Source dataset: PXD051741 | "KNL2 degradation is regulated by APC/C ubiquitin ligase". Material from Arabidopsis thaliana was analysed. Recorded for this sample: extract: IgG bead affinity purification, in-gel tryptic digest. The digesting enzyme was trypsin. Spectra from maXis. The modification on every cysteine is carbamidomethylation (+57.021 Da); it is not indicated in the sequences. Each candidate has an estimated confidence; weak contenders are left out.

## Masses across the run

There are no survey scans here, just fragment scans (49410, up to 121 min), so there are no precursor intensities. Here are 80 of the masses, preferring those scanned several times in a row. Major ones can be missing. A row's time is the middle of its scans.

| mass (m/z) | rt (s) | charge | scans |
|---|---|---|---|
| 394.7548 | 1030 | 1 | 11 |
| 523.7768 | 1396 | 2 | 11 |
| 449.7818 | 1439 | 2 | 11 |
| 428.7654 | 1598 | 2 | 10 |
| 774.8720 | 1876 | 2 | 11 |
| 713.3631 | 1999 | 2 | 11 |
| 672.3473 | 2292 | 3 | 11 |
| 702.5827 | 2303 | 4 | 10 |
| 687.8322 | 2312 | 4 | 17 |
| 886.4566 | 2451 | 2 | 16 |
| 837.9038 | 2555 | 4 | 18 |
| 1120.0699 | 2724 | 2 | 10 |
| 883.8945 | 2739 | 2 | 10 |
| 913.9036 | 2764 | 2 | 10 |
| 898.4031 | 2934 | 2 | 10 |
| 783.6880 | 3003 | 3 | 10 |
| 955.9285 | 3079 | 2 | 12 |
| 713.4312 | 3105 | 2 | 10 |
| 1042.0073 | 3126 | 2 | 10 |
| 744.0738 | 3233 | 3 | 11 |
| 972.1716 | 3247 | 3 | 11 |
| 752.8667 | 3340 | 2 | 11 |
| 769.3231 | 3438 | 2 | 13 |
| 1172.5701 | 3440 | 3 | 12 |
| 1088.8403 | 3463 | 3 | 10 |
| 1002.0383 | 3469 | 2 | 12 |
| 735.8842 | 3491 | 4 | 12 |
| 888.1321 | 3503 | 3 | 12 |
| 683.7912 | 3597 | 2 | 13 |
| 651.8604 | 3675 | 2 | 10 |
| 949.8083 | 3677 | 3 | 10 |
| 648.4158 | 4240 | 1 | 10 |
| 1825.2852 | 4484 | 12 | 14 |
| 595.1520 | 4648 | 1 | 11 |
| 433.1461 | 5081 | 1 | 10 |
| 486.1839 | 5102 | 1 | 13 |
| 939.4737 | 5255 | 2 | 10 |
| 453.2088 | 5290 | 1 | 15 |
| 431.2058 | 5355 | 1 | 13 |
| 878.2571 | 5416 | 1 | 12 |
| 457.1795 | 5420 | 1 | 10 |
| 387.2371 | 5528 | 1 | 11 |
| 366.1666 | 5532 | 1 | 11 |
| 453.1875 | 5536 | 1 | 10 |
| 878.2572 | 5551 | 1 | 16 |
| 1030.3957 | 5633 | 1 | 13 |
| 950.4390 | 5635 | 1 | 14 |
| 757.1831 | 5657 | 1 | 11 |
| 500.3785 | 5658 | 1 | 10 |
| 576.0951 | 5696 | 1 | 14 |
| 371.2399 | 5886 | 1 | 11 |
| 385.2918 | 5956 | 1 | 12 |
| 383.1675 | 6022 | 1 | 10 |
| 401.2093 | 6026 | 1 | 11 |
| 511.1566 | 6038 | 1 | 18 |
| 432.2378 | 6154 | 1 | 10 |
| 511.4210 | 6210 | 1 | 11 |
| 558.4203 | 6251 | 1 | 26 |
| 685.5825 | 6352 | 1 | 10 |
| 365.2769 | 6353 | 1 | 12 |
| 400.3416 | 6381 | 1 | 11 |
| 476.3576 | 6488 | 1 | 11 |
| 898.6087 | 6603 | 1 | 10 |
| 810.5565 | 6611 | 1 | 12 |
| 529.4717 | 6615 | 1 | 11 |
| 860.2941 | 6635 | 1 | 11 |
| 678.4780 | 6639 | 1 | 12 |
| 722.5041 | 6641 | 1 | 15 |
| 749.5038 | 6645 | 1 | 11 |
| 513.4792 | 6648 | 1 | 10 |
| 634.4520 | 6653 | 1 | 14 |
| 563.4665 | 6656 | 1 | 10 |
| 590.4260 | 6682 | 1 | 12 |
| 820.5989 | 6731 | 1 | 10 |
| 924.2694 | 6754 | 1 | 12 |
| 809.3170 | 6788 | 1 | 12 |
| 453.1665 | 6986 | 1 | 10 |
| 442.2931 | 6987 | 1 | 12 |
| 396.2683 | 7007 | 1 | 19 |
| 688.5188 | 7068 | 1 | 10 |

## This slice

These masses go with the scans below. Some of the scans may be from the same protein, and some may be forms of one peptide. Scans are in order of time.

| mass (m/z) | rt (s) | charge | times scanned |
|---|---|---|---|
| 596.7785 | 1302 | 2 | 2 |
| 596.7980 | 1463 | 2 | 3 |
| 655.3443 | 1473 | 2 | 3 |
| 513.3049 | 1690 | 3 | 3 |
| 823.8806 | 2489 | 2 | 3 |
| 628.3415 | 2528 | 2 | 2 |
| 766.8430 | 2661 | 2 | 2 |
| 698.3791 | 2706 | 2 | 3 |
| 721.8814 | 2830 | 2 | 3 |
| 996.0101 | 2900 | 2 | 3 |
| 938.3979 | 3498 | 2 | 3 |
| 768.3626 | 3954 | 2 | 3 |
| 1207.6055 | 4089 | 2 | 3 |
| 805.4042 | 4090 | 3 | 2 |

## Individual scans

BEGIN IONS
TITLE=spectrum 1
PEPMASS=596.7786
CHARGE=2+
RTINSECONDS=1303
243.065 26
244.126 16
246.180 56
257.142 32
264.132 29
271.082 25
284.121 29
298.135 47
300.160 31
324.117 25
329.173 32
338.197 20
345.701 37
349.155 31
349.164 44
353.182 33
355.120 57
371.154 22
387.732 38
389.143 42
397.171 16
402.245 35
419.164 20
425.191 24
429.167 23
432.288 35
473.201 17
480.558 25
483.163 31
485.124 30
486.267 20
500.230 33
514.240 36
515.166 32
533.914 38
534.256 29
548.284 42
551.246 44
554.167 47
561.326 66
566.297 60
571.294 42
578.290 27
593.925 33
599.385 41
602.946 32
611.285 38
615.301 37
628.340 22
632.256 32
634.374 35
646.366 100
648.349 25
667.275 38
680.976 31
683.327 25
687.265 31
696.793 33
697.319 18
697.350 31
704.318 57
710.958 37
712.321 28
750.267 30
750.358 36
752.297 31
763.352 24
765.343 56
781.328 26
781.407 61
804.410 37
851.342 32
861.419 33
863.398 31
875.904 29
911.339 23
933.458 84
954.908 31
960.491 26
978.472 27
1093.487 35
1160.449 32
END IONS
Fragment assignments: 246.18 y2, 432.29 y4, 561.33 y5, 804.41 y8, 933.46 y9, 1093.49 y10, 389.14 b3
Candidate peptides:
  VCEGDAESVVK, probability 0.90
Protein: hypothetical protein (AXX17_At2g03380, A0A178VYI8)

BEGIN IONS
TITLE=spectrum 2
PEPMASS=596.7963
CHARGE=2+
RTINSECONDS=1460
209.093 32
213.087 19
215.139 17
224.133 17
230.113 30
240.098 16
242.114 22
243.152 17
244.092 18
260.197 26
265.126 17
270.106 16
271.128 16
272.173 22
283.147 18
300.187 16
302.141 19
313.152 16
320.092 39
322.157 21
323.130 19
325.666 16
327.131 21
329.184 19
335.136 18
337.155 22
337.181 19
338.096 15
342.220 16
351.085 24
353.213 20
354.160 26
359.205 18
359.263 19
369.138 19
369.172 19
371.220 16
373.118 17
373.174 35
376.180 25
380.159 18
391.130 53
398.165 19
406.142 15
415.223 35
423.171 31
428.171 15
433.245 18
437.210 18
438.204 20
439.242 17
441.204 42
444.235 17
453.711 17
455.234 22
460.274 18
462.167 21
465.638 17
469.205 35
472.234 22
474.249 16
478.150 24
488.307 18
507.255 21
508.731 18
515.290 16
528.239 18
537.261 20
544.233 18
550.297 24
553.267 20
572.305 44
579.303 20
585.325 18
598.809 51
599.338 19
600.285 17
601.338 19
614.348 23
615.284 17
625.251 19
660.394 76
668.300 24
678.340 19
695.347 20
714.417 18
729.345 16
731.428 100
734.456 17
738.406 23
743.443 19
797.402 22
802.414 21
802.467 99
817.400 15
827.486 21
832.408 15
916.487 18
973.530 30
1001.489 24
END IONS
Fragment assignments: 260.20 y2, 359.26 y3, 488.31 y4, 660.39 y6, 731.43 y7, 802.47 y8, 244.09 b3, 391.13 b4, 462.17 b5, 327.13 b4-CH4SO, 373.12 b4-H2O, 398.17 b5-CH4SO, 469.21 b6-CH4SO
Candidate peptides:
  AGDM[Oxidation]AAATEVLK, probability 0.99
Protein: Large ribosomal subunit protein mL102 (rPPR5) (At2g37230, Q9ZUU3)

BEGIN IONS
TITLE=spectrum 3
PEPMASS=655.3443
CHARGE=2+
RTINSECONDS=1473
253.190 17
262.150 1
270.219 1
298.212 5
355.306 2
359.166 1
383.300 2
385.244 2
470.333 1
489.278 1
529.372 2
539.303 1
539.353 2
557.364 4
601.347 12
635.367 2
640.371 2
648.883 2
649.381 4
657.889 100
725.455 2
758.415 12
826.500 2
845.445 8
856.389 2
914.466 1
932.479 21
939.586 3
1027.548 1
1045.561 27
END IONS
Fragment assignments: 539.30 y5, 856.39 y8
Candidate peptides:
  LIQVSDDGHGIR, probability 0.60
  another sequence or form, probability 0.40
Protein: DNA mismatch repair protein MLH1 (MLH1, Q9ZRV4), if the peptide is right

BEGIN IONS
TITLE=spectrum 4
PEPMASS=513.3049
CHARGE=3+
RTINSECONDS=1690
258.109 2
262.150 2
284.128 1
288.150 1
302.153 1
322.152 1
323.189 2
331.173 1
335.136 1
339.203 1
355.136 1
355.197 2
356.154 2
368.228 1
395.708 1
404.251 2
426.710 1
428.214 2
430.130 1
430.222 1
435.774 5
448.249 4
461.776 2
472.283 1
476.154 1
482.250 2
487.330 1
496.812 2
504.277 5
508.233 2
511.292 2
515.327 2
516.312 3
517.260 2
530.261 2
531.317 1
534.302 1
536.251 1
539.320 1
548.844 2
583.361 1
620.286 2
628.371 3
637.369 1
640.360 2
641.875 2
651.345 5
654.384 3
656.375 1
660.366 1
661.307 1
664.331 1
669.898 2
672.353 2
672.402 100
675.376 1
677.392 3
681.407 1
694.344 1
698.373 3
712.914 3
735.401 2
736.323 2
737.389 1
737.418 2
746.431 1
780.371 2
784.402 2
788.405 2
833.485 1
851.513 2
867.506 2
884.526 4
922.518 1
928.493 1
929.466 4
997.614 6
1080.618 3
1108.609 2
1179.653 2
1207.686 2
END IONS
Fragment assignments: 404.25 y4, 884.53 y8, 997.61 y9, 548.84 y10(2+), 641.88 y12(2+), 677.39 y13(2+), 712.91 y14(2+), 654.38 b7, 867.51 y8-NH3
Candidate peptides:
  IAAGEVIQRPVSAVK, probability 0.90
Protein: DNA mismatch repair protein MLH1 (MLH1, Q9ZRV4)

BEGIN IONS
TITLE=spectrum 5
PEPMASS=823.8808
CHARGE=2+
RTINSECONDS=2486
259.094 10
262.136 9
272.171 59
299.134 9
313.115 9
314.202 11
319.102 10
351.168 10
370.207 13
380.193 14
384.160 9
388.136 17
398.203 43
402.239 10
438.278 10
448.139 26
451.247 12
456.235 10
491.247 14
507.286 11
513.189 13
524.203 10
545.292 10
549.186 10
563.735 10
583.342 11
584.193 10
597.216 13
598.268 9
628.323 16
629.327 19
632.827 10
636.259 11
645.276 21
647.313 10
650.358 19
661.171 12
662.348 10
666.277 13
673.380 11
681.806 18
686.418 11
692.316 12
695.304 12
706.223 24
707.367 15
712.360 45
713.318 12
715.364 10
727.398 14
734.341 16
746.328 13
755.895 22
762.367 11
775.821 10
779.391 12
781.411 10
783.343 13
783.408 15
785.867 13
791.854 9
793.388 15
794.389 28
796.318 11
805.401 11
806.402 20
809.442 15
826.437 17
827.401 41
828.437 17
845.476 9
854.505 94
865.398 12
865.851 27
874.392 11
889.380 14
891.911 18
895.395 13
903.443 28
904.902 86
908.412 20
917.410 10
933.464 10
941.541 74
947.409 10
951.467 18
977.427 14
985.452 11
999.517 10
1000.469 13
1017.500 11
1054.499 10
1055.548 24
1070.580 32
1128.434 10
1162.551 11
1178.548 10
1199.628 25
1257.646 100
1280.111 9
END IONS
Fragment assignments: 272.17 y2, 686.42 y6, 854.51 y8, 941.54 y9, 1070.58 y10, 1199.63 y11, 448.14 b3, 706.22 b5
Candidate peptides:
  [Acetyl]-M[Oxidation]EEEESPATTIVPR, probability 0.99
Protein: DNA mismatch repair protein MLH1 (MLH1, Q9ZRV4)

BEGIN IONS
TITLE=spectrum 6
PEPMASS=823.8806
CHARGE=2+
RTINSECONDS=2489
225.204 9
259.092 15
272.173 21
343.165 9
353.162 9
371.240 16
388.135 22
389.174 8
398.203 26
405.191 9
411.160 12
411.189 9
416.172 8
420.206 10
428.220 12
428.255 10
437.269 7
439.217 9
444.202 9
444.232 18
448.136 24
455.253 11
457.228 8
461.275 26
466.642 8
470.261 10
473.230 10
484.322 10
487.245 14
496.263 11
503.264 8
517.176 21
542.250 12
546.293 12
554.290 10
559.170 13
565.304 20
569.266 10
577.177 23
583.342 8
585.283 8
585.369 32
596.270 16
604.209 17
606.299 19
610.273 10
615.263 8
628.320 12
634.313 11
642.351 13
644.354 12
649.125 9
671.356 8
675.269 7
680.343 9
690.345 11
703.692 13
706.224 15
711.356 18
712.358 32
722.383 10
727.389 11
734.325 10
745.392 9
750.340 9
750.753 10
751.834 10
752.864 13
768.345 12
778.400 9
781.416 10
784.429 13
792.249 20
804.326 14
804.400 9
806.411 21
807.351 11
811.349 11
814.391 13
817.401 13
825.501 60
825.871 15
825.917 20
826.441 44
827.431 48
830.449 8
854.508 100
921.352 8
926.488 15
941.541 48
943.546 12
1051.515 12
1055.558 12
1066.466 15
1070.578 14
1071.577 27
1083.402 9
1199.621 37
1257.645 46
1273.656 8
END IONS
The same precursor as scan 5 and at about the same time. Shared peaks include scan 5's b3, b5, y2, y8, y9, y10 and y11.
Fragment assignments: 272.17 y2, 371.24 y3, 484.32 y4, 585.37 y5, 854.51 y8, 941.54 y9, 1070.58 y10, 1199.62 y11, 448.14 b3, 577.18 b4, 706.22 b5, 559.17 b4-H2O, 388.14 EEE internal, 517.18 EEEE internal, 583.34 PATTIV internal
Candidate peptides:
  [Acetyl]-M[Oxidation]EEEESPATTIVPR, probability 0.99
Protein: DNA mismatch repair protein MLH1 (MLH1, Q9ZRV4)

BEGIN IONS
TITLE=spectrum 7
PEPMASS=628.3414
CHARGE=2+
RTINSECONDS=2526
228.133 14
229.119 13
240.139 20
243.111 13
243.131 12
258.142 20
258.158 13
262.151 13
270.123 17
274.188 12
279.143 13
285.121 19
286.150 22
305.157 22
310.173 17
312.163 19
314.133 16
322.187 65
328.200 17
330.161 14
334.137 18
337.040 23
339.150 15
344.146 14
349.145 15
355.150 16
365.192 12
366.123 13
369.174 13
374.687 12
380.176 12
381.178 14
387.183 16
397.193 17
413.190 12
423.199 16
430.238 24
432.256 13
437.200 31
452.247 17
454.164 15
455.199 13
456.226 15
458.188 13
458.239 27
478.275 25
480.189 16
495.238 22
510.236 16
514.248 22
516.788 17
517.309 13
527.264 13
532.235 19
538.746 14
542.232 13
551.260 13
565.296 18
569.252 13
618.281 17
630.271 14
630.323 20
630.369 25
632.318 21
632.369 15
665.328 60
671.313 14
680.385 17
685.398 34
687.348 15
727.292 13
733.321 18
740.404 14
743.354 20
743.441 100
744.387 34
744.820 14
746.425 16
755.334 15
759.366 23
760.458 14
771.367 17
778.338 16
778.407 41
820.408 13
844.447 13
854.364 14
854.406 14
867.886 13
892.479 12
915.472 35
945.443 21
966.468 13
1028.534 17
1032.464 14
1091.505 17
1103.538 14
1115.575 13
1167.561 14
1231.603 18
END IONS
Fragment assignments: 322.19 y2, 665.33 y5, 778.41 y6, 915.47 y7, 458.24 y7(2+), 1028.53 y8, 228.13 b2, 478.28 b4, 305.16 y2-NH3
Candidate peptides:
  LNLHLVEDFR, probability 0.99
Protein: hypothetical protein (AXX17_At2g03380, A0A178VYI8)

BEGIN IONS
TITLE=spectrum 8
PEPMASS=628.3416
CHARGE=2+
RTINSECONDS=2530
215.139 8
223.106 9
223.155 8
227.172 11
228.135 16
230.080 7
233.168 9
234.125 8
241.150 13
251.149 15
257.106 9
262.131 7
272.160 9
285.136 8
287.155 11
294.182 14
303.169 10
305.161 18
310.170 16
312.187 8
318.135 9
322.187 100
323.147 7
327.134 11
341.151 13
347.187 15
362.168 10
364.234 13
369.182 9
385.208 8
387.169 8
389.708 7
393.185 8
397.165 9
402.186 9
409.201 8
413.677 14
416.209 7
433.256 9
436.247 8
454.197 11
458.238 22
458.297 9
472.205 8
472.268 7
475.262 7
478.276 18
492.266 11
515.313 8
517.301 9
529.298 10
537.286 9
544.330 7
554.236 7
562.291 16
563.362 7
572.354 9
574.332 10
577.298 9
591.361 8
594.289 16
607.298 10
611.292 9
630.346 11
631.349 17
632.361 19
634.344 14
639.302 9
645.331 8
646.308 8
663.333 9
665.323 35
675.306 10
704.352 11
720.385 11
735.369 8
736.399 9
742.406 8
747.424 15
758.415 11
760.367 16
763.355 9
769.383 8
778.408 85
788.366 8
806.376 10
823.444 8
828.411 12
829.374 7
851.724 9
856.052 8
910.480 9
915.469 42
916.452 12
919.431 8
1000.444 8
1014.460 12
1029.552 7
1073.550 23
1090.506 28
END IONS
Same precursor as scan 7 and at about the same time. Shared peaks include scan 7's b2, b4, y2, y5, y6, y7 and y7(2+).
Fragment assignments: 322.19 y2, 665.32 y5, 778.41 y6, 389.71 y6(2+), 915.47 y7, 458.24 y7(2+), 228.14 b2, 478.28 b4, 591.36 b5, 305.16 y2-NH3, 574.33 b5-NH3, 563.36 a5, 364.23 LHL internal
Candidate peptides:
  LNLHLVEDFR, probability 0.95
Protein: hypothetical protein (AXX17_At2g03380, A0A178VYI8)

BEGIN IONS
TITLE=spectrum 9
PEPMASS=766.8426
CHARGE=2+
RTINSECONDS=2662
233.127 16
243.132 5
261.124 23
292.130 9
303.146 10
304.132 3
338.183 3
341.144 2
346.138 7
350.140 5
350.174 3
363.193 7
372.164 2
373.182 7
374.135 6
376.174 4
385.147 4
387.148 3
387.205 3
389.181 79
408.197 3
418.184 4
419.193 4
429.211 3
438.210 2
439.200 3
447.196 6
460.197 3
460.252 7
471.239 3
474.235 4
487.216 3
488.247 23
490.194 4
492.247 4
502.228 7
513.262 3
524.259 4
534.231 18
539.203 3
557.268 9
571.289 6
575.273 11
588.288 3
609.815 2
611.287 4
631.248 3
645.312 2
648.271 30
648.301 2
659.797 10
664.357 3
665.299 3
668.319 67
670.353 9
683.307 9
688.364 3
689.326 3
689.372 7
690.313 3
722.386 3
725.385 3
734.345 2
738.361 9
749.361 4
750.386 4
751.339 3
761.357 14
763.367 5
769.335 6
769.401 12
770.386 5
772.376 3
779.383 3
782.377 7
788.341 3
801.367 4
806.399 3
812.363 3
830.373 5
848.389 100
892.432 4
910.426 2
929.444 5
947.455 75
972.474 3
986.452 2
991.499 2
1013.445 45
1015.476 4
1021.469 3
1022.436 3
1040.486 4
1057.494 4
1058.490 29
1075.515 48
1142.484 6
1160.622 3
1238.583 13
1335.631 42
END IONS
Fragment assignments: 338.18 y2, 524.26 y3, 801.37 y5, 1013.45 y7, 1142.48 y8, 292.13 b3, 373.18 b4-H2O, 502.23 b5-H2O
Candidate peptides:
  FGSVEPDNYWYR, probability 0.90
Protein: hypothetical protein (AXX17_At2g03380, A0A178VYI8)

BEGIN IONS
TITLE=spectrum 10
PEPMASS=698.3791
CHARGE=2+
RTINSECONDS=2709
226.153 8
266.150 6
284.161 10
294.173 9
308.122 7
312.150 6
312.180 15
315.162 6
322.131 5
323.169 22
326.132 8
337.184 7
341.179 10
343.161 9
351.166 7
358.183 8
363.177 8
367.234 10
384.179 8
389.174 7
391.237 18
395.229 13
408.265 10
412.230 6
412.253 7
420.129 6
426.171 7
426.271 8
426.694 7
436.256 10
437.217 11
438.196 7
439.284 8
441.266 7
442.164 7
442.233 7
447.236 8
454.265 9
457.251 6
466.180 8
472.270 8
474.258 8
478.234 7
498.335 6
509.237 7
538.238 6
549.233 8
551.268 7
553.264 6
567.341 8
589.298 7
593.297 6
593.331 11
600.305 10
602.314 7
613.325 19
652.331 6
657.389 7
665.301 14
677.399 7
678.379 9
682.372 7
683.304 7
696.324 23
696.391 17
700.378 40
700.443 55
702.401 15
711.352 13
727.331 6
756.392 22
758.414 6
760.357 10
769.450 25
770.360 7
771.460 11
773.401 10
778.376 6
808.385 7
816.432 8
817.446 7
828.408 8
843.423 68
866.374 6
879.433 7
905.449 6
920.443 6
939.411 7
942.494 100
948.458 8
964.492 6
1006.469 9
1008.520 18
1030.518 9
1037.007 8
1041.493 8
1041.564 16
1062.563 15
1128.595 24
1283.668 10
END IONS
Fragment assignments: 391.24 y3, 593.33 y5, 756.39 y6, 843.42 y7, 942.49 y8, 1041.56 y9, 1128.60 y10, 613.33 y11(2+), 454.27 b5, 337.18 b4-H2O, 436.26 b5-H2O, 426.27 a5, 266.15 PSV-H2O internal, 284.16 PSV internal, 341.18 GPSV internal
Candidate peptides:
  IGPSVVSYTTMIK, probability 0.99
Protein: Large ribosomal subunit protein mL102 (rPPR5) (At2g37230, Q9ZUU3)

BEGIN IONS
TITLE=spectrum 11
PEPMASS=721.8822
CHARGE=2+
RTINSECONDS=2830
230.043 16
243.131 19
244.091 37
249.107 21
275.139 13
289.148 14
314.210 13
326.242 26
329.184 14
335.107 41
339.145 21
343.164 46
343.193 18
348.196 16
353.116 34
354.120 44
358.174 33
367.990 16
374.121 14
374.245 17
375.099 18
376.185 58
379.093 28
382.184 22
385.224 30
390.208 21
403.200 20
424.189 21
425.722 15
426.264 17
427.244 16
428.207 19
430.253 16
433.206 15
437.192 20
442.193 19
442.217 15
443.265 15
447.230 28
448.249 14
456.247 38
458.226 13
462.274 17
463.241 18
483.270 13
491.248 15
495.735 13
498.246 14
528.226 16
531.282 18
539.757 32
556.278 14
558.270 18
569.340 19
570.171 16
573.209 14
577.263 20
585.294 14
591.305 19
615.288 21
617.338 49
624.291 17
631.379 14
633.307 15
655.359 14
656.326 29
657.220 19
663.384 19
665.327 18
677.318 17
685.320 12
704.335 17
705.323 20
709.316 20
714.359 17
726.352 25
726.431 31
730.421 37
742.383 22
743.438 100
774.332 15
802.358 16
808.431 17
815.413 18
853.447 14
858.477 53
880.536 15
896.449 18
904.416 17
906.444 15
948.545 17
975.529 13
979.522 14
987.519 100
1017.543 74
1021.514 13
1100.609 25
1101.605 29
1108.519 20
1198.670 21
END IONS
Fragment assignments: 390.21 y4, 447.23 y5, 617.34 y7, 730.42 y8, 858.48 y9, 987.52 y10, 1100.61 y11, 244.09 b2, 343.16 b3, 456.25 b4, 585.29 b5, 655.36 y13-H2O(2+), 808.43 b7-H2O, 979.52 b9-NH3, 329.18 LGAS internal, 1101.61 y11 M+1
Candidate peptides:
  DQVLEQLGLGASGR, probability 0.99
Protein: Protein transport protein SEC23 B (SEC23B, Q8H0S3)

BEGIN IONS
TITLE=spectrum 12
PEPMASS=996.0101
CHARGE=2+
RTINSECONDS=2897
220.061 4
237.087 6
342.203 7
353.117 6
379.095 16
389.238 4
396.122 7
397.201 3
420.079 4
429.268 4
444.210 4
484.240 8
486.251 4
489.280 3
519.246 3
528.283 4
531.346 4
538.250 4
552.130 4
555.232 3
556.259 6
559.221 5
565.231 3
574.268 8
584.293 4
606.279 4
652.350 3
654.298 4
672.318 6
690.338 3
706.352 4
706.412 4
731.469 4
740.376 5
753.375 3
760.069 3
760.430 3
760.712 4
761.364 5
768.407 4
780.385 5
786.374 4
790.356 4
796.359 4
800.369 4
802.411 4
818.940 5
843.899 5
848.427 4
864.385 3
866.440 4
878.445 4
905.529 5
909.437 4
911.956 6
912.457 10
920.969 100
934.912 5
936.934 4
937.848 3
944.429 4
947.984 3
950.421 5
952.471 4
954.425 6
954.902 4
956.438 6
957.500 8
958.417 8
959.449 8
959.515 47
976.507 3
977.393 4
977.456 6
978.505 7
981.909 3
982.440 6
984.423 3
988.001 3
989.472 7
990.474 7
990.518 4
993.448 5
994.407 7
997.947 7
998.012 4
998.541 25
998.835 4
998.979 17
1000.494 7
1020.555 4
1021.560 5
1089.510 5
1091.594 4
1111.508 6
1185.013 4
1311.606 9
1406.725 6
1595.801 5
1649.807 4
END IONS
Fragment assignments: 531.35 y5, 731.47 y7, 905.53 y9, 1020.56 y10, 1091.59 y11, 1406.73 y14, 1649.81 y16, 342.20 b3, 672.32 b6, 866.44 y17-NH3(2+), 654.30 b6-H2O, 954.43 b9-NH3
Candidate peptides:
  ELVENSLDADSSSISVVVK, probability 0.90
Protein: DNA mismatch repair protein MLH1 (MLH1, Q9ZRV4)

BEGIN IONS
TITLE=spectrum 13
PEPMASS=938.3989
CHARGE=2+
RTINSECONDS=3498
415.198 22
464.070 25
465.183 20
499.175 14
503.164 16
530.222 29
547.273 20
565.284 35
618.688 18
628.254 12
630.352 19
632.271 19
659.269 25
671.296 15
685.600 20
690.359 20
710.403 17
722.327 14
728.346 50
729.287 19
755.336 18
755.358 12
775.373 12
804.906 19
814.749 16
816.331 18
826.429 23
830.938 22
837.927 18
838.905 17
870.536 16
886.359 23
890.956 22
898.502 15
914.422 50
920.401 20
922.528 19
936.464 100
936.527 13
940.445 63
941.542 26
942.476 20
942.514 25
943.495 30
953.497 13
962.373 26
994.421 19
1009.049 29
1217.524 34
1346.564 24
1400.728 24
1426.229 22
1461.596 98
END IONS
Fragment assignments: 565.28 y5, 728.35 y6, 914.42 y7, 1217.52 y10, 1346.56 y11, 1461.60 y12, 415.20 b3, 530.22 b4, 659.27 b5, 962.37 b8, 547.27 y5-H2O
Candidate peptides:
  DLWDESSEWYSETTK, probability 0.90
Protein: hypothetical protein (AXX17_At2g03380, A0A178VYI8)

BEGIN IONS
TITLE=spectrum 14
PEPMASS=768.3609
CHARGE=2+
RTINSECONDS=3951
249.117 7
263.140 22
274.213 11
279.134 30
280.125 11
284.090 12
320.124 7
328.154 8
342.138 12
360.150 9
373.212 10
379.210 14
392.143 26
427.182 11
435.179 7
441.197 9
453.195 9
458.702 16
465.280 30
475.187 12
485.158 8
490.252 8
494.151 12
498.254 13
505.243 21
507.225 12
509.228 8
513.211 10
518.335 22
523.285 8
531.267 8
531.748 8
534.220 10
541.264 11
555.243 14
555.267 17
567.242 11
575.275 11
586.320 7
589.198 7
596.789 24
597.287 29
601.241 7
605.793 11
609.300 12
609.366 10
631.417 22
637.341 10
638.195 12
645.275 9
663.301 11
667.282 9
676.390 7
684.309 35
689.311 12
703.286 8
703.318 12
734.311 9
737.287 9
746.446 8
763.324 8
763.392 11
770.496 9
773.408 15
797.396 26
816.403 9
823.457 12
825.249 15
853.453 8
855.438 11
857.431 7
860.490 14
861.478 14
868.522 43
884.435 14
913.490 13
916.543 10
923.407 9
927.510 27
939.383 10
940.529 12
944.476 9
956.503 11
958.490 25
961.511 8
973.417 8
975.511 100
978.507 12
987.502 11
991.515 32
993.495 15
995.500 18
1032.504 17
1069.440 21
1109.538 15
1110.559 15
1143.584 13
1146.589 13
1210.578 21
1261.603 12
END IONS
Fragment assignments: 379.21 y3, 597.29 y5, 684.31 y6, 797.40 y7, 884.44 y8, 392.14 b3, 667.28 y6-NH3
Candidate peptides:
  FEDLFSLSSMGFR, probability 0.90
Protein: DNA mismatch repair protein MLH1 (MLH1, Q9ZRV4)

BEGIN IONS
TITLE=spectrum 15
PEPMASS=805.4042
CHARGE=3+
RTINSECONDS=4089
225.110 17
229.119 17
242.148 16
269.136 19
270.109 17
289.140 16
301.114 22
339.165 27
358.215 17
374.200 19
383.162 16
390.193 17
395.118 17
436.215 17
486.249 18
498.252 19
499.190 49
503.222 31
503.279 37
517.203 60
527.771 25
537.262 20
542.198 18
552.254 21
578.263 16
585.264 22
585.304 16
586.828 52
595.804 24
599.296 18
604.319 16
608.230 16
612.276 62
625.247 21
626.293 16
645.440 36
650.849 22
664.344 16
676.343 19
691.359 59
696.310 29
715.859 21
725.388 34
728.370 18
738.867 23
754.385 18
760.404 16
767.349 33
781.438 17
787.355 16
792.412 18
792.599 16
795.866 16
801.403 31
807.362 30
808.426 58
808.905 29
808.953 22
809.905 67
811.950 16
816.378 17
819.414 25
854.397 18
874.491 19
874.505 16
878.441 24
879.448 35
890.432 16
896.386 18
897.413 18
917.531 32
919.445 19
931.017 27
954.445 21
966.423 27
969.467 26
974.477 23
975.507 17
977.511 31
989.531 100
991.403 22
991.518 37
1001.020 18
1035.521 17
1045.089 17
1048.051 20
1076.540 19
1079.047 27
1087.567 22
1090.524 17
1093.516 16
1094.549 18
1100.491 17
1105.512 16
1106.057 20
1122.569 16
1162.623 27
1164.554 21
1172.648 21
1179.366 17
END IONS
Fragment assignments: 390.19 y3, 503.28 y4, 604.32 y5, 691.36 y6, 917.53 y8, 1172.65 y11, 586.83 y11(2+), 229.12 b2, 626.29 b5, 486.25 y4-NH3, 991.52 y19-H2O(2+)
Candidate peptides:
  EVWPNLEADTSPSALLSTLQDK, probability 0.90
Protein: hypothetical protein (AXX17_At2g03380, A0A178VYI8)

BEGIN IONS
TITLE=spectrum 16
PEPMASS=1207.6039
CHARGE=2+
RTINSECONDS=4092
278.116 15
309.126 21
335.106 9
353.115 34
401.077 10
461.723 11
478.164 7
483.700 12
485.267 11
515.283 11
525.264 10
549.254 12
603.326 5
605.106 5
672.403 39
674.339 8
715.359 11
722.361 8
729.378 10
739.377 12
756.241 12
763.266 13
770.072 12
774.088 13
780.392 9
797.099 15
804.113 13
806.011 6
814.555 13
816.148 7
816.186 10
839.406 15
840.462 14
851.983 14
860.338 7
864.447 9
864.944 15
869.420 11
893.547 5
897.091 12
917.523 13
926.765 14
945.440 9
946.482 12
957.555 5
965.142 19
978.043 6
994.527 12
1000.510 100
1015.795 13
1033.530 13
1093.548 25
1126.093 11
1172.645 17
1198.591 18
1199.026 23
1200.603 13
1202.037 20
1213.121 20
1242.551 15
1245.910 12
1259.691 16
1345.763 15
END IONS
Fragment assignments: 917.52 y8, 1172.65 y11, 1259.69 y12, 1000.51 y19(2+), 1093.55 y20(2+), 739.38 b6, 1242.55 b11, 485.27 y4-H2O, 674.34 y6-NH3, 729.38 y14-H2O(2+), 722.36 b6-NH3, 1198.59 precursor-H2O(2+), 525.26 PNLEA internal
Candidate peptides:
  EVWPNLEADTSPSALLSTLQDK, probability 0.90
Protein: hypothetical protein (AXX17_At2g03380, A0A178VYI8)

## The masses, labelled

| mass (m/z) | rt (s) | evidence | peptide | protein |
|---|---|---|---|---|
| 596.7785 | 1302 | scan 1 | VCEGDAESVVK | hypothetical protein (A0A178VYI8) |
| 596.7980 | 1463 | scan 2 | AGDM[Oxidation]AAATEVLK | At2g37230 |
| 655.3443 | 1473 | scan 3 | LIQVSDDGHGIR (uncertain) | MLH1, if the peptide is right |
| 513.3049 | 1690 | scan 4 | IAAGEVIQRPVSAVK | MLH1 |
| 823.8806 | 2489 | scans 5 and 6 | [Acetyl]-M[Oxidation]EEEESPATTIVPR | MLH1 |
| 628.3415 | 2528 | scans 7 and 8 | LNLHLVEDFR | hypothetical protein (A0A178VYI8) |
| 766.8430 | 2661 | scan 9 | FGSVEPDNYWYR | hypothetical protein (A0A178VYI8) |
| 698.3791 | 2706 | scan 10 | IGPSVVSYTTMIK | At2g37230 |
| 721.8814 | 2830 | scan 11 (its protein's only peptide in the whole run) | DQVLEQLGLGASGR | SEC23B (rests on one peptide) |
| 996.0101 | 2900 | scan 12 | ELVENSLDADSSSISVVVK | MLH1 |
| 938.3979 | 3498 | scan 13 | DLWDESSEWYSETTK | hypothetical protein (A0A178VYI8) |
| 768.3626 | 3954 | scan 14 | FEDLFSLSSMGFR | MLH1 |
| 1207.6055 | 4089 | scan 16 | EVWPNLEADTSPSALLSTLQDK | hypothetical protein (A0A178VYI8) |
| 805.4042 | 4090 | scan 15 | EVWPNLEADTSPSALLSTLQDK | hypothetical protein (A0A178VYI8) |

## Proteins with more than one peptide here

- Scans 1, 7, 8, 9, 13, 15 and 16: 5 peptides of hypothetical protein (AXX17_At2g03380, A0A178VYI8). These scans cover residues 355-364, 382-404, 446-467 and 503-517 of its 568 residues.
- Scans 2 and 10: 2 peptides of Large ribosomal subunit protein mL102 (rPPR5) (At2g37230, Q9ZUU3). These scans cover residues 321-333 and 409-420 of its 757 residues.
- Scans 4, 5, 6, 12 and 14: 4 peptides of DNA mismatch repair protein MLH1 (MLH1, Q9ZRV4). These scans cover residues 11-24, 40-73 and 109-121 of its 737 residues. Scan 3 may belong here too.